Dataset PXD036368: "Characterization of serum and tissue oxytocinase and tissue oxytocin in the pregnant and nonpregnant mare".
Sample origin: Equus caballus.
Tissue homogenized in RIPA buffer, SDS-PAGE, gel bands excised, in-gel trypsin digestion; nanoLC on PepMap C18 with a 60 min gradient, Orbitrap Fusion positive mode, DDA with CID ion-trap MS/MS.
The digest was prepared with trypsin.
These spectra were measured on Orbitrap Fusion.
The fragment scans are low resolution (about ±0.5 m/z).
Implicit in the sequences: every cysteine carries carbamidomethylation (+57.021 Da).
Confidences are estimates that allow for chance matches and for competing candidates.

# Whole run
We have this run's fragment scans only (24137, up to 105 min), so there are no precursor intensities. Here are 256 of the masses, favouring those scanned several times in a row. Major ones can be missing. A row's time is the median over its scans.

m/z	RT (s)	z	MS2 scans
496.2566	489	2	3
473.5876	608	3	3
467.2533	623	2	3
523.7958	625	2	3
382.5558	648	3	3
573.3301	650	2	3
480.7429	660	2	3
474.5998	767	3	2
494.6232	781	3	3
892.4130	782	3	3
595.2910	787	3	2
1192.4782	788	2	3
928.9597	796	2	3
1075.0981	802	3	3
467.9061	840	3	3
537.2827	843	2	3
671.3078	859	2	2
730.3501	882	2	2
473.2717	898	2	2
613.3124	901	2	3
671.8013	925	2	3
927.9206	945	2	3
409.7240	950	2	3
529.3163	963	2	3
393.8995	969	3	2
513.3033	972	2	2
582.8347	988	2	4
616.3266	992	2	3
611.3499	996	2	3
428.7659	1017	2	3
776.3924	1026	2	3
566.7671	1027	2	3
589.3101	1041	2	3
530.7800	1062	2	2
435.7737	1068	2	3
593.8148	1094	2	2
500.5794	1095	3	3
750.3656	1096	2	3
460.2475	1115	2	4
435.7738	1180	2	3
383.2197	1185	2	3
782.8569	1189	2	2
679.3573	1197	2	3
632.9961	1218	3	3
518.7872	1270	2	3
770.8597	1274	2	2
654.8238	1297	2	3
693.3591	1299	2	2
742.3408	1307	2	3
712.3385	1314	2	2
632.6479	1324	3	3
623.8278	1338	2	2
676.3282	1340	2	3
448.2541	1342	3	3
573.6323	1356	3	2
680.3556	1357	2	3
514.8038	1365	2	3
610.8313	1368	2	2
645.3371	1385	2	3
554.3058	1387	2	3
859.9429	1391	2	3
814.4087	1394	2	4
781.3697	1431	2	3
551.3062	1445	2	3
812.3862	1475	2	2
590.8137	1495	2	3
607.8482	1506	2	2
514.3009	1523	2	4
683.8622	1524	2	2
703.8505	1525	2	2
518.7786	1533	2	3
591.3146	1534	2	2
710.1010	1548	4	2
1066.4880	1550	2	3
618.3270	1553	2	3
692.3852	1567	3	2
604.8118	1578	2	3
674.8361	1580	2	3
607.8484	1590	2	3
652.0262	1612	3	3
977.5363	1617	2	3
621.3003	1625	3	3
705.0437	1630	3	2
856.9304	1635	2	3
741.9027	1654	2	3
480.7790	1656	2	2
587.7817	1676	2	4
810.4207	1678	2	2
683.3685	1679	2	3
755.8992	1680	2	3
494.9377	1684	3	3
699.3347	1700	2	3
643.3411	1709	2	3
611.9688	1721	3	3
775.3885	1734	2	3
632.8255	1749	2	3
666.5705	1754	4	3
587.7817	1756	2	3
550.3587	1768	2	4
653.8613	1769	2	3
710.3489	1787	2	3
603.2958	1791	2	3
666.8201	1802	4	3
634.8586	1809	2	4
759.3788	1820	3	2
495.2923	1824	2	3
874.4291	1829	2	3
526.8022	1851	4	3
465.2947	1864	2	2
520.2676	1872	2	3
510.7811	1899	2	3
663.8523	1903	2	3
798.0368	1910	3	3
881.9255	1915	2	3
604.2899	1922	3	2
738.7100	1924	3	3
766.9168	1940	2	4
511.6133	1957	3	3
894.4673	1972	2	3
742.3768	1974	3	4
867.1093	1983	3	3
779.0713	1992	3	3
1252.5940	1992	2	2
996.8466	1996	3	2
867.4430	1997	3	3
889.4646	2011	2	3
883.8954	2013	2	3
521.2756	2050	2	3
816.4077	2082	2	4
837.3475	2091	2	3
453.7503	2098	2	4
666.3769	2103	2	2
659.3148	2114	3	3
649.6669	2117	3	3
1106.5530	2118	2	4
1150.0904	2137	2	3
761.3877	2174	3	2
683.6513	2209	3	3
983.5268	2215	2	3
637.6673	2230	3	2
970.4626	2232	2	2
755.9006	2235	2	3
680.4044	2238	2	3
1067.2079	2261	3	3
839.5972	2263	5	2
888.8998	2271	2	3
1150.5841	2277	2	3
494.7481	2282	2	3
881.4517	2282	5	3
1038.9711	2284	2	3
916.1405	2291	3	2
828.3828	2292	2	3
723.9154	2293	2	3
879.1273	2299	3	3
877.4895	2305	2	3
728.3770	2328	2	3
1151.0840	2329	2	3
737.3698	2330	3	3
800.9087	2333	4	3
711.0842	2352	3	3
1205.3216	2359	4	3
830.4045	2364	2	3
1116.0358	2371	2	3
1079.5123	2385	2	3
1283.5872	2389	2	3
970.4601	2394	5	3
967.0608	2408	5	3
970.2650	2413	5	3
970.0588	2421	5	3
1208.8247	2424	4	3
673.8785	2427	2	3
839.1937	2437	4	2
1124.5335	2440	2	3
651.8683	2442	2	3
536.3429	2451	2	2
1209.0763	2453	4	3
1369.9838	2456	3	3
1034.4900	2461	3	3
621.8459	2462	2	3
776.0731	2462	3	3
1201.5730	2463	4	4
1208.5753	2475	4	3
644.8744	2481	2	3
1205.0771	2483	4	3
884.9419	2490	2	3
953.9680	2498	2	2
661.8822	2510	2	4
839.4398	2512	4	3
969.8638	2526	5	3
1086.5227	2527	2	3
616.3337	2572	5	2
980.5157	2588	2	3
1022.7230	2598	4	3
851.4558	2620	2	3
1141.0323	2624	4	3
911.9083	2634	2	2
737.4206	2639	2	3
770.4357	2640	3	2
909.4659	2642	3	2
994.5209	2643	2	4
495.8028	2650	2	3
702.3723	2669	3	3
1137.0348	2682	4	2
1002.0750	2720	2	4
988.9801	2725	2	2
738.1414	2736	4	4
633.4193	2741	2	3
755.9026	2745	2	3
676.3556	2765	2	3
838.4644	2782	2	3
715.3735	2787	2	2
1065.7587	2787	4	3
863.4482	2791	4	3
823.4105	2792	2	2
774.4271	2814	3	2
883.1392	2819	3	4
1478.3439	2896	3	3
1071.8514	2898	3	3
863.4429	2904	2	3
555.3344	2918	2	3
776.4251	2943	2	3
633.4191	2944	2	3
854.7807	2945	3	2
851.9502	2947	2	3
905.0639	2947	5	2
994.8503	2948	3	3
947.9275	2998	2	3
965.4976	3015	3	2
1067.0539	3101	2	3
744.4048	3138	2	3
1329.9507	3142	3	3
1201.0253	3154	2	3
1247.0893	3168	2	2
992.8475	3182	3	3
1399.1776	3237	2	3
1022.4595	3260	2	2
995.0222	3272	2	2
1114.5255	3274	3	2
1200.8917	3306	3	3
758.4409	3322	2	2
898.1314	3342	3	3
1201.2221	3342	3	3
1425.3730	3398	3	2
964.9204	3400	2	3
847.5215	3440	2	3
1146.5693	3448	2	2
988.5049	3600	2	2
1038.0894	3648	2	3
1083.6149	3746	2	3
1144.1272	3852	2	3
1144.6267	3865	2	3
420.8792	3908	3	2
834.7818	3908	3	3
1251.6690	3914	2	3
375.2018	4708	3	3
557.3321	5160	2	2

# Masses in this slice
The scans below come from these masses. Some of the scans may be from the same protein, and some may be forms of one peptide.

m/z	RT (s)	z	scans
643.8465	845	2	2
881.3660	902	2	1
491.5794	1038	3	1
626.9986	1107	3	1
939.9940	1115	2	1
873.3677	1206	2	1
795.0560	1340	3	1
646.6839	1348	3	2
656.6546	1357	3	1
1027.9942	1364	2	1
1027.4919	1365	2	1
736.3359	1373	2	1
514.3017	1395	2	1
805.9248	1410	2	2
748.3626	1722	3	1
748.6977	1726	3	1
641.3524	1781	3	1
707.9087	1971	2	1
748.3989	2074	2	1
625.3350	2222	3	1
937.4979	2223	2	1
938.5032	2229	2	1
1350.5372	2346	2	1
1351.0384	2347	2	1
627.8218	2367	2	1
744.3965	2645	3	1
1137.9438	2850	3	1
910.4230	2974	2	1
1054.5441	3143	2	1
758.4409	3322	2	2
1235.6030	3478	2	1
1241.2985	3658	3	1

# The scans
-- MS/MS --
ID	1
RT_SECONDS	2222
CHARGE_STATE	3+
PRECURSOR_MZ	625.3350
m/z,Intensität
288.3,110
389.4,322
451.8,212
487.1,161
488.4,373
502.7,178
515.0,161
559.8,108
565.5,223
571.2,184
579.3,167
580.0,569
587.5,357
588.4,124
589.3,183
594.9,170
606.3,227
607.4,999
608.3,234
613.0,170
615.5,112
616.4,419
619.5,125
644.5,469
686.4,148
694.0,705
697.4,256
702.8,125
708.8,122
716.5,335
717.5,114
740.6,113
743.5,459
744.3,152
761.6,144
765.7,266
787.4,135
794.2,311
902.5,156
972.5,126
Sequence: RPDFAVTGQWEVVTLR, 99%
From: Dimethylaniline monooxygenase [N-oxide-forming] (FMO1, A0A3Q2H2F7)
Interpreted peaks:
m/z 288.3: y2
m/z 389.4: y3
m/z 487.1: b9 2+
m/z 488.4: y4
m/z 580.0: b10 2+
m/z 587.5: y5
m/z 588.4: y5 13C
m/z 594.9: y10 2+
m/z 619.5: parent-H2O 3+
m/z 644.5: b11 2+ or y11 2+
m/z 686.4: b6
m/z 694.0: b12 2+
m/z 716.5: y6
m/z 717.5: y6 13C
m/z 743.5: b13 2+
m/z 787.4: b7
m/z 794.2: b14 2+
m/z 902.5: y7
m/z 972.5: b9

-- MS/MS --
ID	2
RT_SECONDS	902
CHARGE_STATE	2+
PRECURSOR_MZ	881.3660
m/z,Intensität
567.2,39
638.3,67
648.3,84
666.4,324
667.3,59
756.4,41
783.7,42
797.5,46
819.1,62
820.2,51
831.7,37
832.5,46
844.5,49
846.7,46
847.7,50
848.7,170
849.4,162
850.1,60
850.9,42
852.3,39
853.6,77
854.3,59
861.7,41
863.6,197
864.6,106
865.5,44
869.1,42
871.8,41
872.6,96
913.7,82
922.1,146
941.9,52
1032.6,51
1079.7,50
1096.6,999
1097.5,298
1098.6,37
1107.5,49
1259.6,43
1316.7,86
Sequence: VCDAGYPSDM[+15.9949]VM[+15.9949]QTR, 90%
From: Dimethylaniline monooxygenase [N-oxide-forming] (FMO1, A0A3Q2H2F7)
Interpreted peaks:
m/z 638.3: a6
m/z 648.3: b6-H2O
m/z 666.4: b6
m/z 667.3: b6 13C
m/z 797.5: y6
m/z 832.5: b8-H2O
m/z 872.6: parent-H2O 2+
m/z 1096.6: y9
m/z 1097.5: y9 13C
m/z 1259.6: y10
m/z 1316.7: y11

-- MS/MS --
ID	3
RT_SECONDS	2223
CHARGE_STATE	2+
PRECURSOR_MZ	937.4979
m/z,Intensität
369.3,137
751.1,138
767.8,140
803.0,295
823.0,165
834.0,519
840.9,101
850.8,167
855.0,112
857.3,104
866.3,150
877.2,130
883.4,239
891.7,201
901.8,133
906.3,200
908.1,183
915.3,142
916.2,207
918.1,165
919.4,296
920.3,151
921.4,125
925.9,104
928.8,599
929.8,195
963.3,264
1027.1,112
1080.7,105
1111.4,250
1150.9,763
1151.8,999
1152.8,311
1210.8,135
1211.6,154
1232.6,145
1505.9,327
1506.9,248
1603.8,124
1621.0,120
Sequence: RPDFAVTGQWEVVTLR, 60%
From: Dimethylaniline monooxygenase [N-oxide-forming] (FMO1, A0A3Q2H2F7), if the peptide is right
Interpreted peaks:
m/z 369.3: b3
m/z 928.8: parent-H2O 2+
m/z 1505.9: y13
m/z 1506.9: y13 13C
m/z 1603.8: y14-NH3
m/z 1621.0: y14

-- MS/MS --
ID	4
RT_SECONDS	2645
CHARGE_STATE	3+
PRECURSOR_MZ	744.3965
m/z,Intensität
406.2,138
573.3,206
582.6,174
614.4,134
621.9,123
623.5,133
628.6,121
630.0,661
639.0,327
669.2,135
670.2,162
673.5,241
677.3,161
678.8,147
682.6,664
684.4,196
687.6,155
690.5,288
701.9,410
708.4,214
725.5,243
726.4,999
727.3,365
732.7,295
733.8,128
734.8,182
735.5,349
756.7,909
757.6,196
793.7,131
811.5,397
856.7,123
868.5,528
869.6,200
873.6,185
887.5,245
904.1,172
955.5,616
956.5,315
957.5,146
Sequence: ALVAIGAHDLDSLSGPFTFTAK, 90%
From: Phenylalanine--tRNA ligase beta subunit (FARSB, F6URU4)
Interpreted peaks:
m/z 582.6: b12 2+
m/z 630.0: b13-H2O 2+
m/z 639.0: b13 2+
m/z 673.5: b14-H2O 2+
m/z 682.6: b14 2+
m/z 701.9: b15-H2O 2+
m/z 811.5: y7
m/z 868.5: y8
m/z 869.6: y8 13C
m/z 955.5: y9
m/z 956.5: y9 13C

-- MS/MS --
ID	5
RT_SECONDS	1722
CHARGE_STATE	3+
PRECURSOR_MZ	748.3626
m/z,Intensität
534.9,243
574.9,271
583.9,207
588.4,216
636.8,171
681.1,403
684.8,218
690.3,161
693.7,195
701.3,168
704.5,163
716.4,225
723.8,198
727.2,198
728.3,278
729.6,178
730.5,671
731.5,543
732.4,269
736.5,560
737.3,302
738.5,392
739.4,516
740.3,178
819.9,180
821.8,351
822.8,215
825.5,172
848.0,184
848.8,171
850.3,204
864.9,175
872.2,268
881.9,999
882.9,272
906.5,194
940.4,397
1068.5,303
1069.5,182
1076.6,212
Sequence: KSSVIM[+15.9949]EDGLVQDEFSESVK, 90%
From: Leucyl-cystinyl aminopeptidase (LNPEP, A0A9L0TDM5)
Interpreted peaks:
m/z 534.9: y9 2+
m/z 588.4: b11 2+
m/z 727.2: y13 2+
m/z 825.5: y7
m/z 848.0: b15 2+
m/z 864.9: y15 2+
m/z 906.5: b8
m/z 940.4: y8
m/z 1068.5: y9
m/z 1069.5: y9 13C
m/z 1076.6: b10

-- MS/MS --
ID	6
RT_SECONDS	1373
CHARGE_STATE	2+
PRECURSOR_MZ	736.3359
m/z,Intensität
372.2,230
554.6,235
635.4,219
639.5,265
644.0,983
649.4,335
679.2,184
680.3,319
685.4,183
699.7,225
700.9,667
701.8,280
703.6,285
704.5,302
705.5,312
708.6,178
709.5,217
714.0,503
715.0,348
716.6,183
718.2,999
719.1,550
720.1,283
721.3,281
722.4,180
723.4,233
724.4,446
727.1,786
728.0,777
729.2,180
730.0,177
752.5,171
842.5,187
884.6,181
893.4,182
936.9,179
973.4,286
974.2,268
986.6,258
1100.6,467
Sequence: NAWNSM[+15.9949]LNNYTK, 99%
From: C-4 methylsterol oxidase-like protein (MSMO1, F6Q532)
Interpreted peaks:
m/z 372.2: b3
m/z 639.5: y5
m/z 644.0: y10 2+
m/z 727.1: parent-H2O 2+
m/z 752.5: y6
m/z 986.6: y8
m/z 1100.6: y9

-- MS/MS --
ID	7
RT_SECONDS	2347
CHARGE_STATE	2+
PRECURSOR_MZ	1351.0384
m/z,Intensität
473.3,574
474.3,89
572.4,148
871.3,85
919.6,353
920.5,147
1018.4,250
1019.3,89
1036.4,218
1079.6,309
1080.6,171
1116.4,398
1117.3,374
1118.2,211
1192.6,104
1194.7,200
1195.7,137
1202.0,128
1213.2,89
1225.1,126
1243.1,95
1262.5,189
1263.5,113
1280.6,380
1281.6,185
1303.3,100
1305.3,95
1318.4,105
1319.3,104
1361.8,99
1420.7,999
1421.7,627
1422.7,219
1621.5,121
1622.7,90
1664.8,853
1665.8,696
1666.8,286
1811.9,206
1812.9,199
Sequence: EM[+15.9949]SCYSDFPFPEDCPSYVPNSR picked at isotope +1, 90%
From: Dimethylaniline monooxygenase [N-oxide-forming] (FMO1, A0A3Q2H2F7)
Interpreted peaks:
m/z 473.3: y4
m/z 474.3: y4 13C
m/z 572.4: y5
m/z 871.3: b7-H2O
m/z 919.6: y8
m/z 920.5: y8 13C
m/z 1018.4: b8-H2O
m/z 1019.3: b8-H2O 13C
m/z 1036.4: b8
m/z 1079.6: y9
m/z 1080.6: y9 13C
m/z 1194.7: y10
m/z 1195.7: y10 13C
m/z 1262.5: b10-H2O
m/z 1263.5: b10-H2O 13C
m/z 1280.6: b10
m/z 1281.6: b10 13C
m/z 1420.7: y12
m/z 1421.7: y12 13C
m/z 1621.5: b13
m/z 1622.7: b13 13C
m/z 1664.8: y14
m/z 1665.8: y14 13C
m/z 1811.9: y15
m/z 1812.9: y15 13C

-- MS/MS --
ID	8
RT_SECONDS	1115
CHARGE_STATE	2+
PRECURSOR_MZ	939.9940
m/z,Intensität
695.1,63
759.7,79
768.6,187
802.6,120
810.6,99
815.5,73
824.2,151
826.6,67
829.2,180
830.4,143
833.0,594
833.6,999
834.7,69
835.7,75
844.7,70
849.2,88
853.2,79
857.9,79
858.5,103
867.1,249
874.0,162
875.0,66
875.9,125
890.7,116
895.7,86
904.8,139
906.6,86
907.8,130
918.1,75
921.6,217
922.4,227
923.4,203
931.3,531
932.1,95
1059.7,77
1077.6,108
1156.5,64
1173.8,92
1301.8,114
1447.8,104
Sequence: VDEFSGANKEKLEATIK, 99%
From: Thioredoxin (TXN, O97508)
Interpreted peaks:
m/z 695.1: y13 2+
m/z 768.6: y14 2+
m/z 802.6: y7
m/z 810.6: b15 2+
m/z 824.2: y15-H2O 2+
m/z 833.0: y15 2+
m/z 867.1: b16 2+
m/z 890.7: y16 2+
m/z 931.3: parent-H2O 2+
m/z 1077.6: b10
m/z 1173.8: y10
m/z 1301.8: y12 or b12-NH3
m/z 1447.8: b13

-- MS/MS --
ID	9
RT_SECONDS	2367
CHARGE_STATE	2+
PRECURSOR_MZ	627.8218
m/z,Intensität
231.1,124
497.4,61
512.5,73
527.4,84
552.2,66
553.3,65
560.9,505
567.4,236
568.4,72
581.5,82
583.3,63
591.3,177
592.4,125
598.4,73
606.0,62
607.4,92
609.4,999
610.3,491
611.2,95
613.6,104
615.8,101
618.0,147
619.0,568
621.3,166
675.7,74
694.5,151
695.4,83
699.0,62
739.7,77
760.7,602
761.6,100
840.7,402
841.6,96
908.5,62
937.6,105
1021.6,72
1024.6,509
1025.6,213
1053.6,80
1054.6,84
Sequence: TESGWSFLLSK, 99%
From: Leucyl-cystinyl aminopeptidase (LNPEP, A0A9L0TDM5)
Interpreted peaks:
m/z 231.1: b2
m/z 607.4: y5
m/z 619.0: parent-H2O 2+
m/z 694.5: y6
m/z 695.4: y6 13C
m/z 908.5: b8
m/z 937.6: y8
m/z 1021.6: b9
m/z 1024.6: y9
m/z 1025.6: y9 13C

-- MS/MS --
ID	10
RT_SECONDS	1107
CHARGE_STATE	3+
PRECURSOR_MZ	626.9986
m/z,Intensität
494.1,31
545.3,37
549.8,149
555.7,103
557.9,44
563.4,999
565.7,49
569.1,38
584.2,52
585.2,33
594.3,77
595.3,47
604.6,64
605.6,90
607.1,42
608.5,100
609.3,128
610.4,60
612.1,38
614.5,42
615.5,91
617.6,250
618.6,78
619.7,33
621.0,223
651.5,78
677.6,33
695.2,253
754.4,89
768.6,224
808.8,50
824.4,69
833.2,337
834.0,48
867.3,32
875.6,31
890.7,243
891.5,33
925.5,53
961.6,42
The same neutral mass as scan 8, at another charge and at about the same time. The peaks in common include that scan's y13 2+, y14 2+, y15 2+ and y16 2+.
Sequence: VDEFSGANKEKLEATIK, 90%
From: Thioredoxin (TXN, O97508)
Interpreted peaks:
m/z 555.7: y15 3+
m/z 621.0: parent-H2O 3+
m/z 695.2: y13 2+
m/z 768.6: y14 2+
m/z 833.2: y15 2+
m/z 890.7: y16 2+

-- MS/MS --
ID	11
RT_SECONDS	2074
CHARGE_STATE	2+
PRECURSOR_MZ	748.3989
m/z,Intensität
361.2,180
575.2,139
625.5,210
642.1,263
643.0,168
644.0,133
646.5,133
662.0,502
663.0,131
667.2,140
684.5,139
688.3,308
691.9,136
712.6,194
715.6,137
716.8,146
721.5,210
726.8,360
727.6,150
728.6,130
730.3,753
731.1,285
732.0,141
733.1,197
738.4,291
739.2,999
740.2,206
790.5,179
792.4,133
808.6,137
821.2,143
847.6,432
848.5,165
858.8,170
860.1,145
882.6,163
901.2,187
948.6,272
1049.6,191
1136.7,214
Sequence: VFLSTTGGSWVVSR, 99%
From: Dimethylaniline monooxygenase [N-oxide-forming] (FMO1, A0A3Q2H2F7)
Interpreted peaks:
m/z 361.2: y3
m/z 625.5: y12 2+
m/z 646.5: y5
m/z 739.2: parent-H2O 2+
m/z 790.5: y7
m/z 847.6: y8
m/z 848.5: y8 13C
m/z 948.6: y9
m/z 1049.6: y10
m/z 1136.7: y11

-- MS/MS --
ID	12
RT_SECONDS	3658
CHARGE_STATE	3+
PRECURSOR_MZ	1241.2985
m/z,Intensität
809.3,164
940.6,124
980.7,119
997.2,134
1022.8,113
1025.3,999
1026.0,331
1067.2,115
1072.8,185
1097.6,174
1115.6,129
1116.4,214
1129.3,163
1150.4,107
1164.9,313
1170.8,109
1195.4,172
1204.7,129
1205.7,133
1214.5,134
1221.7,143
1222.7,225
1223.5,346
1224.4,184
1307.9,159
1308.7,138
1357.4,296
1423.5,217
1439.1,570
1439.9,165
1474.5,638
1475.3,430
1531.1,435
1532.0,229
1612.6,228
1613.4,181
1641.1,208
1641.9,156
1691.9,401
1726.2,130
Sequence: VLQTGYIAYVDELLTYM[+15.9949]NAKPNLFSM[+15.9949]LLTDPR, 90%
From: Dimethylaniline monooxygenase [N-oxide-forming] (FMO1, A0A3Q2H2F7)
Interpreted peaks:
m/z 940.6: y16 2+
m/z 1072.8: y18 2+
m/z 1129.3: y19 2+
m/z 1170.8: y30 3+
m/z 1205.7: b11-H2O
m/z 1223.5: b11
m/z 1224.4: b11 13C
m/z 1307.9: y22 2+
m/z 1357.4: y23 2+
m/z 1439.1: y24 2+
m/z 1474.5: y25 2+
m/z 1531.1: y26 2+
m/z 1612.6: y27 2+
m/z 1641.1: y28 2+
m/z 1726.2: b30 2+

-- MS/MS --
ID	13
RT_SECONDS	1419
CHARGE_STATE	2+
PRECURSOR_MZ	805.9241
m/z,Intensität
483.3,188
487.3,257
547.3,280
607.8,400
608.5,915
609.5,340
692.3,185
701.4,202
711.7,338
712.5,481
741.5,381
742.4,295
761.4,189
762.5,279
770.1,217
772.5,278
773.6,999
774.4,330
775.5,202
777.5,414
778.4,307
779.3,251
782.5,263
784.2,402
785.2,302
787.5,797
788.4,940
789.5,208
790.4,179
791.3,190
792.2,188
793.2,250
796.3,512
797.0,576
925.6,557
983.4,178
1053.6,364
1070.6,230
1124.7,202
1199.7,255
Sequence: [+42.0106]-AAVQAAEVKVDGGEPK, 90%
From: Lysine--tRNA ligase (KARS1, F6ZYC2)
Interpreted peaks:
m/z 483.3: b5
m/z 487.3: y5
m/z 701.4: y7
m/z 782.5: b8
m/z 797.0: parent-H2O 2+
m/z 1124.7: b11
m/z 1199.7: y12

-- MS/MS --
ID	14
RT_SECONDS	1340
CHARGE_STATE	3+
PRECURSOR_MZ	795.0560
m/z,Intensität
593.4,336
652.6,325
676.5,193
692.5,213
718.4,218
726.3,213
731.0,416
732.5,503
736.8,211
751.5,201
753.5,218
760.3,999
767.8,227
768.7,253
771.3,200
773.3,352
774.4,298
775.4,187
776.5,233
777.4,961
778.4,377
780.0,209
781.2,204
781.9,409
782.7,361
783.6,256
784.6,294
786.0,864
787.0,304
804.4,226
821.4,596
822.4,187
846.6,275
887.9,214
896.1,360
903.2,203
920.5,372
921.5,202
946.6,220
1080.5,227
Sequence: LAQIHIQQQDQCVEVTEESK, 90%
From: Dynactin subunit 3 (DCTN3, F6ZVN7)
Interpreted peaks:
m/z 593.4: y5
m/z 652.6: b11 2+
m/z 676.5: b6
m/z 692.5: y6
m/z 726.3: y12 2+
m/z 732.5: b12 2+
m/z 776.5: a7
m/z 781.9: b13 2+
m/z 804.4: b7 or y7-NH3
m/z 821.4: y7
m/z 822.4: y7 13C
m/z 846.6: b14 2+
m/z 896.1: b15 2+
m/z 920.5: y8
m/z 921.5: y8 13C
m/z 946.6: b16 2+
m/z 1080.5: y9

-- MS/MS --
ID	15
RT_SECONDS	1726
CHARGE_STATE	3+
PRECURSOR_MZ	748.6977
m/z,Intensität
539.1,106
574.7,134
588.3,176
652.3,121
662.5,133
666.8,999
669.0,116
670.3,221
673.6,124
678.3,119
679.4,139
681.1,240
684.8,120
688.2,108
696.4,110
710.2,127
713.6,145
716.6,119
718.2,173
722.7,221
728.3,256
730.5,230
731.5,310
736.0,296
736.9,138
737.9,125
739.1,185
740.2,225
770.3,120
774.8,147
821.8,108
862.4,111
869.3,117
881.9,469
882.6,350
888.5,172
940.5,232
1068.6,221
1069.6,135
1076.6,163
Sequence: KSSVIM[+15.9949]EDGLVQDEFSESVK picked at isotope +1, 85%
From: Leucyl-cystinyl aminopeptidase (LNPEP, A0A9L0TDM5)
Interpreted peaks:
m/z 539.1: b10 2+
m/z 588.3: b11 2+
m/z 652.3: b12 2+
m/z 662.5: b6
m/z 679.4: y6-NH3
m/z 696.4: y6
m/z 710.2: b13 2+
m/z 882.6: b16-H2O 2+
m/z 888.5: b8-H2O
m/z 940.5: y8
m/z 1068.6: y9
m/z 1069.6: y9 13C
m/z 1076.6: b10

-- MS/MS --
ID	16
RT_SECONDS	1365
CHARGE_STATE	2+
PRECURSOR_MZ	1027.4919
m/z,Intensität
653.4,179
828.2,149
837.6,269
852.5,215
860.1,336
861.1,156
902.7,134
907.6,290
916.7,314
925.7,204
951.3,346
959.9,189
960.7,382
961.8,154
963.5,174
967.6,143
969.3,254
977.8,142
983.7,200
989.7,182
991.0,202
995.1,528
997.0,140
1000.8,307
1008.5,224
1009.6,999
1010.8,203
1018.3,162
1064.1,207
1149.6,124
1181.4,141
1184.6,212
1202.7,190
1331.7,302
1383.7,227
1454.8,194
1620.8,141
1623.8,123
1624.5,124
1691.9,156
Sequence: EKENVATTDTLESTTAGTSV, 90%
From: Lysine--tRNA ligase (KARS1, F6ZYC2)
Interpreted peaks:
m/z 653.4: b6-H2O
m/z 852.5: y9
m/z 925.7: b18 2+
m/z 969.3: b19 2+
m/z 1202.7: b11
m/z 1331.7: b12
m/z 1383.7: y14
m/z 1454.8: y15
m/z 1620.8: b15
m/z 1691.9: b16

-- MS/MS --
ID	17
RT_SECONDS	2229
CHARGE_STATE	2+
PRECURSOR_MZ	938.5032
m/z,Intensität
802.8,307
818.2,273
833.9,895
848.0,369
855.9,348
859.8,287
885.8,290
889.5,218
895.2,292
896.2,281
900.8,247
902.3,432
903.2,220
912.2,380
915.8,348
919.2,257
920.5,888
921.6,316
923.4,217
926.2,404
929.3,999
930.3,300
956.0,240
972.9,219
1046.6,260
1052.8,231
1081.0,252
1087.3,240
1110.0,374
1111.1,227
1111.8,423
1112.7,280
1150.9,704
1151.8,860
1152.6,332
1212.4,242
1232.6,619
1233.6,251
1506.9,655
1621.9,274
Sequence: unidentified

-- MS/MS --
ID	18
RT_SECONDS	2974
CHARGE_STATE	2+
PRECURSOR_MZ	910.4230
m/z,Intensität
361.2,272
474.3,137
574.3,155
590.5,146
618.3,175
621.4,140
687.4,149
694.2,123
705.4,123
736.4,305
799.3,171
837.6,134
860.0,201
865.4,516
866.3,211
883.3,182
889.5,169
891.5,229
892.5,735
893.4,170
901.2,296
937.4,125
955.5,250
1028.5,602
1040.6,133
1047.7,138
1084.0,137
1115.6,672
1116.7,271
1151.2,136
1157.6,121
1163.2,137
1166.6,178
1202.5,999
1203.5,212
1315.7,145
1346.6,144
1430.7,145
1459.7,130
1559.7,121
Sequence: IFEDLSSYEDFLDAR, 99%
From: Leucyl-cystinyl aminopeptidase (LNPEP, A0A9L0TDM5)
Interpreted peaks:
m/z 361.2: y3
m/z 474.3: y4
m/z 618.3: b5
m/z 621.4: y5
m/z 687.4: b6-H2O
m/z 705.4: b6
m/z 736.4: y6
m/z 865.4: y7
m/z 866.3: y7 13C
m/z 937.4: b8-H2O
m/z 955.5: b8
m/z 1028.5: y8
m/z 1115.6: y9
m/z 1116.7: y9 13C
m/z 1202.5: y10
m/z 1203.5: y10 13C
m/z 1315.7: y11
m/z 1346.6: b11
m/z 1430.7: y12
m/z 1459.7: b12
m/z 1559.7: y13

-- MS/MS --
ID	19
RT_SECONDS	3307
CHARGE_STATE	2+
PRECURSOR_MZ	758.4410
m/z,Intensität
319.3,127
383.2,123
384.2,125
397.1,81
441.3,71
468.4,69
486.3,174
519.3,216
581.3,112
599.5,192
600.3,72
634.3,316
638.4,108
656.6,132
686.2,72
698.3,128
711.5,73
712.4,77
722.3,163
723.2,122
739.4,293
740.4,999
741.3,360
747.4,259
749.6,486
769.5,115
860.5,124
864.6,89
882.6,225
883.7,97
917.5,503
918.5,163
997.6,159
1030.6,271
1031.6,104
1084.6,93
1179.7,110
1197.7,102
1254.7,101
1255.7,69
Sequence: STLAIIGLIDSLGSR, 99%
From: Dimethylaniline monooxygenase [N-oxide-forming] (FMO1, A0A3Q2H2F7)
Interpreted peaks:
m/z 319.3: y3
m/z 468.4: b5-H2O
m/z 486.3: b5
m/z 519.3: y5
m/z 581.3: b6-H2O
m/z 599.5: b6
m/z 600.3: b6 13C
m/z 634.3: y6
m/z 638.4: b7-H2O
m/z 747.4: y7
m/z 749.6: parent-H2O 2+
m/z 769.5: b8
m/z 860.5: y8
m/z 864.6: b9-H2O
m/z 882.6: b9
m/z 883.7: b9 13C
m/z 917.5: y9
m/z 918.5: y9 13C
m/z 997.6: b10
m/z 1030.6: y10
m/z 1031.6: y10 13C
m/z 1084.6: b11
m/z 1179.7: b12-H2O
m/z 1197.7: b12 or y12-NH3
m/z 1254.7: b13
m/z 1255.7: b13 13C

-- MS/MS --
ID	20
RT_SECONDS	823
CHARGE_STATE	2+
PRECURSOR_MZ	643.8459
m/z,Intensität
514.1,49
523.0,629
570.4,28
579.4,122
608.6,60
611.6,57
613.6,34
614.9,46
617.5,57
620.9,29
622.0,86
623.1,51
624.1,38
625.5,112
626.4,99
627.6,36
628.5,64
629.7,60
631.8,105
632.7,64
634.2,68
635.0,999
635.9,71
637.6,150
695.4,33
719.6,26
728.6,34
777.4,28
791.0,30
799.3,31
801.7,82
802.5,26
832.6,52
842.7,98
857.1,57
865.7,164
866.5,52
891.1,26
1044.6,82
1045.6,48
Sequence: ELPDSKEIVEK, 99%
From: Prostaglandin G/H synthase 2 (PTGS2, O19183)
Interpreted peaks:
m/z 523.0: y9 2+
m/z 579.4: y10 2+
m/z 617.5: y5
m/z 635.0: parent-H2O 2+
m/z 799.3: b7
m/z 832.6: y7
m/z 1044.6: y9
m/z 1045.6: y9 13C

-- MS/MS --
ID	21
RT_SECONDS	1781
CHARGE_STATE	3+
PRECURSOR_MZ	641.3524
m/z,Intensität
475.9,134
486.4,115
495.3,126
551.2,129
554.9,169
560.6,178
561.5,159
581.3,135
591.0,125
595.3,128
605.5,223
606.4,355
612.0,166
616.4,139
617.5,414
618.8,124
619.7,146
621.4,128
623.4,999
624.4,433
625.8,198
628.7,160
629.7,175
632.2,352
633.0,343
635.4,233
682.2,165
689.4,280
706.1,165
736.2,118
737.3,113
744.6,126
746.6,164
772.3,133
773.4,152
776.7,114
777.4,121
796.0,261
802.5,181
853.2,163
Sequence: GVNKLPPPSVMIEEVNAK, 90%
From: Dimethylaniline monooxygenase [N-oxide-forming] (FMO1, A0A3Q2H2F7)
Interpreted peaks:
m/z 495.3: b10 2+ or b5-NH3
m/z 617.5: b12 2+
m/z 682.2: b13 2+
m/z 689.4: y6
m/z 706.1: y13 2+
m/z 746.6: b14 2+
m/z 796.0: b15 2+
m/z 802.5: y7
m/z 853.2: b16 2+

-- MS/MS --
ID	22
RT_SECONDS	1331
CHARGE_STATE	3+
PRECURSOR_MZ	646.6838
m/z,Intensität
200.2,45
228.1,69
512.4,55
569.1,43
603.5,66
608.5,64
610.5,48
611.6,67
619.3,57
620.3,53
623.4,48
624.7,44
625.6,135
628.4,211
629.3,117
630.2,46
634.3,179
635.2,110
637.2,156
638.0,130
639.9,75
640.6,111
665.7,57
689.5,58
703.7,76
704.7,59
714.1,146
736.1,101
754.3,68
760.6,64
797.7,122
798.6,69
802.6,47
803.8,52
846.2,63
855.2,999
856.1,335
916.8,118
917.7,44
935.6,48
Relative to scan 21, this peptide measures about 15.99 Da heavier. Moved by the same mass, divided by the ion's charge: scan 21's b12 2+ to 625.6, b15 2+ to 803.8, y13 2+ to 714.1.
Sequence: GVNKLPPPSVM[+15.9949]IEEVNAK, 90%
From: Dimethylaniline monooxygenase [N-oxide-forming] (FMO1, A0A3Q2H2F7)
Interpreted peaks:
m/z 512.4: b5
m/z 569.1: b11 2+
m/z 625.6: b12 2+
m/z 640.6: parent-H2O 3+
m/z 714.1: y13 2+
m/z 803.8: b15 2+

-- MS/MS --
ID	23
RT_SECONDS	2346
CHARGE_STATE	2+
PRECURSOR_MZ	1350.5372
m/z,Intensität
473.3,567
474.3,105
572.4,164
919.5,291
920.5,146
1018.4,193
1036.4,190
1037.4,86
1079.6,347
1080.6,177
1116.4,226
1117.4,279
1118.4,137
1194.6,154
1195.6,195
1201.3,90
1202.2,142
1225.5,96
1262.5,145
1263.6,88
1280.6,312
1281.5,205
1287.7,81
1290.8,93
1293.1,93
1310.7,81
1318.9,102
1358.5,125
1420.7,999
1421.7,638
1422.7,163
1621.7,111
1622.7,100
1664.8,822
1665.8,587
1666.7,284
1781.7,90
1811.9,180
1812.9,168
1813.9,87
Sequence: EM[+15.9949]SCYSDFPFPEDCPSYVPNSR, 90%
From: Dimethylaniline monooxygenase [N-oxide-forming] (FMO1, A0A3Q2H2F7)
Interpreted peaks:
m/z 473.3: y4
m/z 474.3: y4 13C
m/z 572.4: y5
m/z 919.5: y8
m/z 920.5: y8 13C
m/z 1018.4: b8-H2O
m/z 1036.4: b8
m/z 1037.4: b8 13C
m/z 1079.6: y9
m/z 1080.6: y9 13C
m/z 1116.4: b9-NH3
m/z 1194.6: y10
m/z 1262.5: b10-H2O
m/z 1263.6: b10-H2O 13C
m/z 1280.6: b10
m/z 1281.5: b10 13C
m/z 1420.7: y12
m/z 1421.7: y12 13C
m/z 1621.7: b13
m/z 1622.7: b13 13C
m/z 1664.8: y14
m/z 1665.8: y14 13C
m/z 1781.7: b14
m/z 1811.9: y15
m/z 1812.9: y15 13C

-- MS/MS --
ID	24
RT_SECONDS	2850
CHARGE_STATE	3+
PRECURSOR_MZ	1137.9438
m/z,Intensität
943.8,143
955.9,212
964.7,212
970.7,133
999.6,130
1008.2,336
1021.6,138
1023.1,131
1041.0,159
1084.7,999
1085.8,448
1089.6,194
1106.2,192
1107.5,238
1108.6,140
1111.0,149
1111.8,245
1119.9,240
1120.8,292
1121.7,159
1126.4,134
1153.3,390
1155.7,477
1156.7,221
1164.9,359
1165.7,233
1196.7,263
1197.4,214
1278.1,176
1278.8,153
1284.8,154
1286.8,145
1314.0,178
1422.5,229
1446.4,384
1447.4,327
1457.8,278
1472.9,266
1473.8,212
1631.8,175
Sequence: LAGAWASEAYSPQGLKPLVSTEAPPIIFATPTK, 90%
From: Cytochrome c oxidase subunit 7A2-like, mitochondrial (K9K1Y7)
Interpreted peaks:
m/z 955.9: y18 2+
m/z 970.7: b19 2+
m/z 1041.0: y20 2+
m/z 1084.7: y10
m/z 1085.8: y10 13C
m/z 1089.6: b11-H2O
m/z 1107.5: b11
m/z 1108.6: b11 13C
m/z 1153.3: y22 2+
m/z 1155.7: y11
m/z 1156.7: y11 13C
m/z 1164.9: b23 2+
m/z 1196.7: y23 2+
m/z 1278.1: y24 2+
m/z 1284.8: y12
m/z 1314.0: y25 2+
m/z 1457.8: y28 2+
m/z 1472.9: y14
m/z 1473.8: y14 13C

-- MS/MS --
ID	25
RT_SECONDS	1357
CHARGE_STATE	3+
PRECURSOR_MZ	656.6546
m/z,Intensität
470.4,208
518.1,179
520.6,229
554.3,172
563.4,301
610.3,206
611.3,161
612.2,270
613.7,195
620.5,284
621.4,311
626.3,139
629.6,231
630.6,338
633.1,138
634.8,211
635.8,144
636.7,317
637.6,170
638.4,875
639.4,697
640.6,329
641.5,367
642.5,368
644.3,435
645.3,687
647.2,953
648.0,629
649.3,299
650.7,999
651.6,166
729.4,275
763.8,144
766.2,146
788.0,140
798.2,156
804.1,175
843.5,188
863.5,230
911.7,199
Sequence: SHLIESPPTYNAQYGYK, 90%
From: Prostaglandin G/H synthase 2 (PTGS2, O19183)
Interpreted peaks:
m/z 554.3: y9 2+ or b10-H2O 2+
m/z 563.4: b10 2+
m/z 620.5: b11 2+
m/z 649.3: b6-H2O
m/z 650.7: parent-H2O 3+
m/z 729.4: y6
m/z 843.5: y7
m/z 911.7: b16 2+

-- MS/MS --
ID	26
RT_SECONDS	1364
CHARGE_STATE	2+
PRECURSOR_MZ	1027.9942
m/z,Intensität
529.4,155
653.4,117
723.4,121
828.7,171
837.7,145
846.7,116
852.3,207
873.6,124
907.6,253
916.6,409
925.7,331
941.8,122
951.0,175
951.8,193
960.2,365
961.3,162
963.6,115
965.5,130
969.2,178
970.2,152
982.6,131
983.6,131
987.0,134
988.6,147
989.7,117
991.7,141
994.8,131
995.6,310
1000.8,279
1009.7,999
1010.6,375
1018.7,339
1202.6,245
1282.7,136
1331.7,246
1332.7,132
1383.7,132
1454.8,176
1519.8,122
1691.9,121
Sequence: EKENVATTDTLESTTAGTSV picked at isotope +1, 99%
From: Lysine--tRNA ligase (KARS1, F6ZYC2)
Interpreted peaks:
m/z 653.4: b6-H2O
m/z 723.4: y8
m/z 846.7: b16 2+
m/z 852.3: y9
m/z 873.6: b8
m/z 916.6: b18-H2O 2+
m/z 925.7: b18 2+
m/z 960.2: b19-H2O 2+
m/z 965.5: y10
m/z 969.2: b19 2+
m/z 988.6: b9
m/z 989.7: b9 13C
m/z 1018.7: parent-H2O 2+
m/z 1202.6: b11
m/z 1282.7: y13
m/z 1331.7: b12
m/z 1332.7: b12 13C
m/z 1383.7: y14
m/z 1454.8: y15
m/z 1519.8: b14
m/z 1691.9: b16

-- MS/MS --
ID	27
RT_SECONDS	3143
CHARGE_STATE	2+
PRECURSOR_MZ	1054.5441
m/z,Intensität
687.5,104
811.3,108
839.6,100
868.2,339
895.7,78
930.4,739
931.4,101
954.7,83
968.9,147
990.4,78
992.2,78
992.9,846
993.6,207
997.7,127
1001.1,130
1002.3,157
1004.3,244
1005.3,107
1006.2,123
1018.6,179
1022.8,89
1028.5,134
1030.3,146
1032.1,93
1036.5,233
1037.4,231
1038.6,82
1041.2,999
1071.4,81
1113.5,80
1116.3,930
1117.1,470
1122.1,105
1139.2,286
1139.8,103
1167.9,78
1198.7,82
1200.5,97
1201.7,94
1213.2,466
Sequence: LLEFYQNYFEIQYPLK, 60%
From: Leucyl-cystinyl aminopeptidase (LNPEP, A0A9L0TDM5), if the peptide is right
Interpreted peaks:
m/z 1071.4: b8
m/z 1200.5: y9 or b9-H2O

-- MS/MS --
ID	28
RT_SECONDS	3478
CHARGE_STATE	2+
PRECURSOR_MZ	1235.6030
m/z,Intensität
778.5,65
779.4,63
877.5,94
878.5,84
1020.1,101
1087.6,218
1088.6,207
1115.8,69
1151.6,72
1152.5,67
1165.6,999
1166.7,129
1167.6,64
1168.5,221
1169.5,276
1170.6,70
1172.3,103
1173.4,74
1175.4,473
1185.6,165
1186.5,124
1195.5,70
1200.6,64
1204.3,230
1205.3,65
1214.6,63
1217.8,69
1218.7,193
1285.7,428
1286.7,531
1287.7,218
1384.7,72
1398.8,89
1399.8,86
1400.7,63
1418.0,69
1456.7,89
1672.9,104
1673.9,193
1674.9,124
Sequence: FENM[+15.9949]FINCLPTPIVNWLM[+15.9949]AK, 90%
From: Dimethylaniline monooxygenase [N-oxide-forming] (FMO1, A0A3Q2H2F7)
Interpreted peaks:
m/z 778.5: y6
m/z 877.5: y7
m/z 1087.6: y9
m/z 1168.5: b9-NH3
m/z 1185.6: b9
m/z 1186.5: b9 13C
m/z 1285.7: y11
m/z 1398.8: y12
m/z 1399.8: y12 13C
m/z 1672.9: y14

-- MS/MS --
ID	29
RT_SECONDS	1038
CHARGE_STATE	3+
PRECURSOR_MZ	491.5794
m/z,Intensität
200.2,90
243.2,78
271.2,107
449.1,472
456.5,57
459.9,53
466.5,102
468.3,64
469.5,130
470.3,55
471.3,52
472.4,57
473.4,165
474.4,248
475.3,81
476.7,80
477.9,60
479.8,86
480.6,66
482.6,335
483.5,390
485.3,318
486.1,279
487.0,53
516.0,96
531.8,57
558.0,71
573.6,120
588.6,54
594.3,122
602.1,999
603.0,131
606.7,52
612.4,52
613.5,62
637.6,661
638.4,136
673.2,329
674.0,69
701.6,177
Sequence: AGAAGDVSLHNFSAR, 99%
From: Proteasome assembly chaperone 4 (A0A5F5PI43)
Interpreted peaks:
m/z 200.2: b3
m/z 243.2: a4
m/z 271.2: b4
m/z 449.1: y13 3+
m/z 466.5: y8 2+
m/z 516.0: y9 2+
m/z 573.6: y10 2+
m/z 594.3: y5
m/z 602.1: y11 2+
m/z 637.6: y12 2+
m/z 673.2: y13 2+
m/z 701.6: y14 2+

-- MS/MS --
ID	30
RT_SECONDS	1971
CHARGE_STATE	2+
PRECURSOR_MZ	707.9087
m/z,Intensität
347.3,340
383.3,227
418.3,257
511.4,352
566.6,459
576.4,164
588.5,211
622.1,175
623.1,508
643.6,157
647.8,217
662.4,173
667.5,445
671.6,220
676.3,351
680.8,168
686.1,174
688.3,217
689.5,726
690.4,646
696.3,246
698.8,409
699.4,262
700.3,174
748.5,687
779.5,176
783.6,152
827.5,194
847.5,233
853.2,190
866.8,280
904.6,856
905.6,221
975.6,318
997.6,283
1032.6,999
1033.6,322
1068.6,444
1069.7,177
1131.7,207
Sequence: VAIVGAGVCGLASIK, 99%
From: Dimethylaniline monooxygenase [N-oxide-forming] (FMO1, A0A3Q2H2F7)
Interpreted peaks:
m/z 347.3: y3
m/z 383.3: b4
m/z 418.3: y4
m/z 511.4: b6
m/z 566.6: y12 2+
m/z 588.5: y6
m/z 623.1: y13 2+
m/z 667.5: b8
m/z 698.8: parent-H2O 2+
m/z 748.5: y7
m/z 827.5: b9
m/z 847.5: y8
m/z 904.6: y9
m/z 905.6: y9 13C
m/z 975.6: y10
m/z 997.6: b11
m/z 1032.6: y11
m/z 1033.6: y11 13C
m/z 1068.6: b12
m/z 1069.7: b12 13C
m/z 1131.7: y12

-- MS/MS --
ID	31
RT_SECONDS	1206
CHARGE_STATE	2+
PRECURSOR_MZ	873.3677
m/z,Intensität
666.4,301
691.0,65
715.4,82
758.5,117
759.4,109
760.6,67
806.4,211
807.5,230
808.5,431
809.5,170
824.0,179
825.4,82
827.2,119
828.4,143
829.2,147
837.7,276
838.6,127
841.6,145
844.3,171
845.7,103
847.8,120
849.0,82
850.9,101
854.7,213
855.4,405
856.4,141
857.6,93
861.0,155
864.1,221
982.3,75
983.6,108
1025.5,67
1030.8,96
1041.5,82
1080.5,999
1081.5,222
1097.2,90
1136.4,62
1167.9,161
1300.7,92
Against scan 2, the neutral mass is about 16.00 Da lighter. Shared peaks include that scan's b6. Shifted by that mass: that scan's y9 to 1080.5, y11 to 1300.7.
Sequence: VCDAGYPSDM[+15.9949]VMQTR, 60% / VCDAGYPSDMVM[+15.9949]QTR, 30%
The site of the modification is ambiguous.
From: Dimethylaniline monooxygenase [N-oxide-forming] (FMO1, A0A3Q2H2F7)
Interpreted peaks for the leading candidate:
m/z 666.4: b6
m/z 824.0: y14 2+
m/z 983.6: y8
m/z 1080.5: y9
m/z 1081.5: y9 13C
m/z 1300.7: y11

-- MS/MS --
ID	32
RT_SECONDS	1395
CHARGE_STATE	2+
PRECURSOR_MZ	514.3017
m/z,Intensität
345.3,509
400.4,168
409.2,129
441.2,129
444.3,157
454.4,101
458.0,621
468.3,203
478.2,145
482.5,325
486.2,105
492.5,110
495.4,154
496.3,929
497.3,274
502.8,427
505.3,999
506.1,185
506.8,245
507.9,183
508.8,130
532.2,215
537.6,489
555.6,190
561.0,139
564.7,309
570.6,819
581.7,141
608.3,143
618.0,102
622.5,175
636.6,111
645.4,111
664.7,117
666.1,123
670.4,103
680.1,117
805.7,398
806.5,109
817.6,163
Sequence: LPTAIM[+15.9949]PLR, 95%
From: Leucyl-cystinyl aminopeptidase (LNPEP, A0A9L0TDM5)
Interpreted peaks:
m/z 409.2: y7 2+
m/z 458.0: y8 2+
m/z 478.2: b5-H2O
m/z 496.3: b5
m/z 497.3: b5 13C
m/z 505.3: parent-H2O 2+
m/z 532.2: y4
m/z 645.4: y5
m/z 817.6: y7

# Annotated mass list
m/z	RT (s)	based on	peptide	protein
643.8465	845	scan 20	ELPDSKEIVEK	PTGS2
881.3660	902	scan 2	VCDAGYPSDM[+15.9949]VM[+15.9949]QTR	FMO1
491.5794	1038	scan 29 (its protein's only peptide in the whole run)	AGAAGDVSLHNFSAR	Proteasome assembly chaperone 4 (A0A5F5PI43) (rests on one peptide)
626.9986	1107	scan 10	VDEFSGANKEKLEATIK	TXN
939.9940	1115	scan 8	VDEFSGANKEKLEATIK	TXN
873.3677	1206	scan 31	VCDAGYPSDM[+15.9949]VMQTR (site uncertain)	FMO1
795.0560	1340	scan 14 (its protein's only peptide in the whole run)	LAQIHIQQQDQCVEVTEESK	DCTN3 (rests on one peptide)
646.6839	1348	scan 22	GVNKLPPPSVM[+15.9949]IEEVNAK	FMO1
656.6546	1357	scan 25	SHLIESPPTYNAQYGYK	PTGS2
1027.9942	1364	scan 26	EKENVATTDTLESTTAGTSV picked at isotope +1	KARS1
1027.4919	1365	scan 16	EKENVATTDTLESTTAGTSV	KARS1
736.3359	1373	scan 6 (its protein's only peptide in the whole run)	NAWNSM[+15.9949]LNNYTK	MSMO1 (rests on one peptide)
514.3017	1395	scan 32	LPTAIM[+15.9949]PLR	LNPEP
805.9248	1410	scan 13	[+42.0106]-AAVQAAEVKVDGGEPK	KARS1
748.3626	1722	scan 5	KSSVIM[+15.9949]EDGLVQDEFSESVK	LNPEP
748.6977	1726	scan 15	KSSVIM[+15.9949]EDGLVQDEFSESVK picked at isotope +1	LNPEP
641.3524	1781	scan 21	GVNKLPPPSVMIEEVNAK	FMO1
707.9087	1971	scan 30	VAIVGAGVCGLASIK	FMO1
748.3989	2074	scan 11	VFLSTTGGSWVVSR	FMO1
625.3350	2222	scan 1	RPDFAVTGQWEVVTLR	FMO1
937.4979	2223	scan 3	RPDFAVTGQWEVVTLR (uncertain)	FMO1, if the peptide is right
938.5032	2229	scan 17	no label	-
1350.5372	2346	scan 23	EM[+15.9949]SCYSDFPFPEDCPSYVPNSR	FMO1
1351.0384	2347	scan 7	EM[+15.9949]SCYSDFPFPEDCPSYVPNSR picked at isotope +1	FMO1
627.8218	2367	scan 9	TESGWSFLLSK	LNPEP
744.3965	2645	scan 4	ALVAIGAHDLDSLSGPFTFTAK	FARSB
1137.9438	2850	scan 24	LAGAWASEAYSPQGLKPLVSTEAPPIIFATPTK	Cytochrome c oxidase subunit 7A2-like, mitochondrial (K9K1Y7)
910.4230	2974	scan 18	IFEDLSSYEDFLDAR	LNPEP
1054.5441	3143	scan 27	LLEFYQNYFEIQYPLK (uncertain)	LNPEP, if the peptide is right
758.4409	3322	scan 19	STLAIIGLIDSLGSR	FMO1
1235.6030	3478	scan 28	FENM[+15.9949]FINCLPTPIVNWLM[+15.9949]AK	FMO1
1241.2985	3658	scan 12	VLQTGYIAYVDELLTYM[+15.9949]NAKPNLFSM[+15.9949]LLTDPR	FMO1

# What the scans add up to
- Scans 1, 2, 7, 11, 12, 19, 21, 22, 23, 28, 30 and 31: 9 peptides of Dimethylaniline monooxygenase [N-oxide-forming] (FMO1, A0A3Q2H2F7). These scans cover residues 5-19, 65-86, 116-131, 210-258, 364-378, 395-412 and 427-458 of its 531 residues. Scan 3 may belong here too.
- Scans 5, 9, 15, 18 and 32: 4 peptides of Leucyl-cystinyl aminopeptidase (LNPEP, A0A9L0TDM5). These scans cover residues 198-206, 364-383, 531-545 and 901-911 of its 1056 residues. Scan 27 may belong here too.
- Scans 13, 16 and 26: 2 peptides of Lysine--tRNA ligase (KARS1, F6ZYC2). These scans cover residues 2-17 and 578-597 of its 597 residues.
- Scans 20 and 25: 2 peptides of Prostaglandin G/H synthase 2 (PTGS2, O19183). These scans cover residues 107-123 and 156-166 of its 604 residues.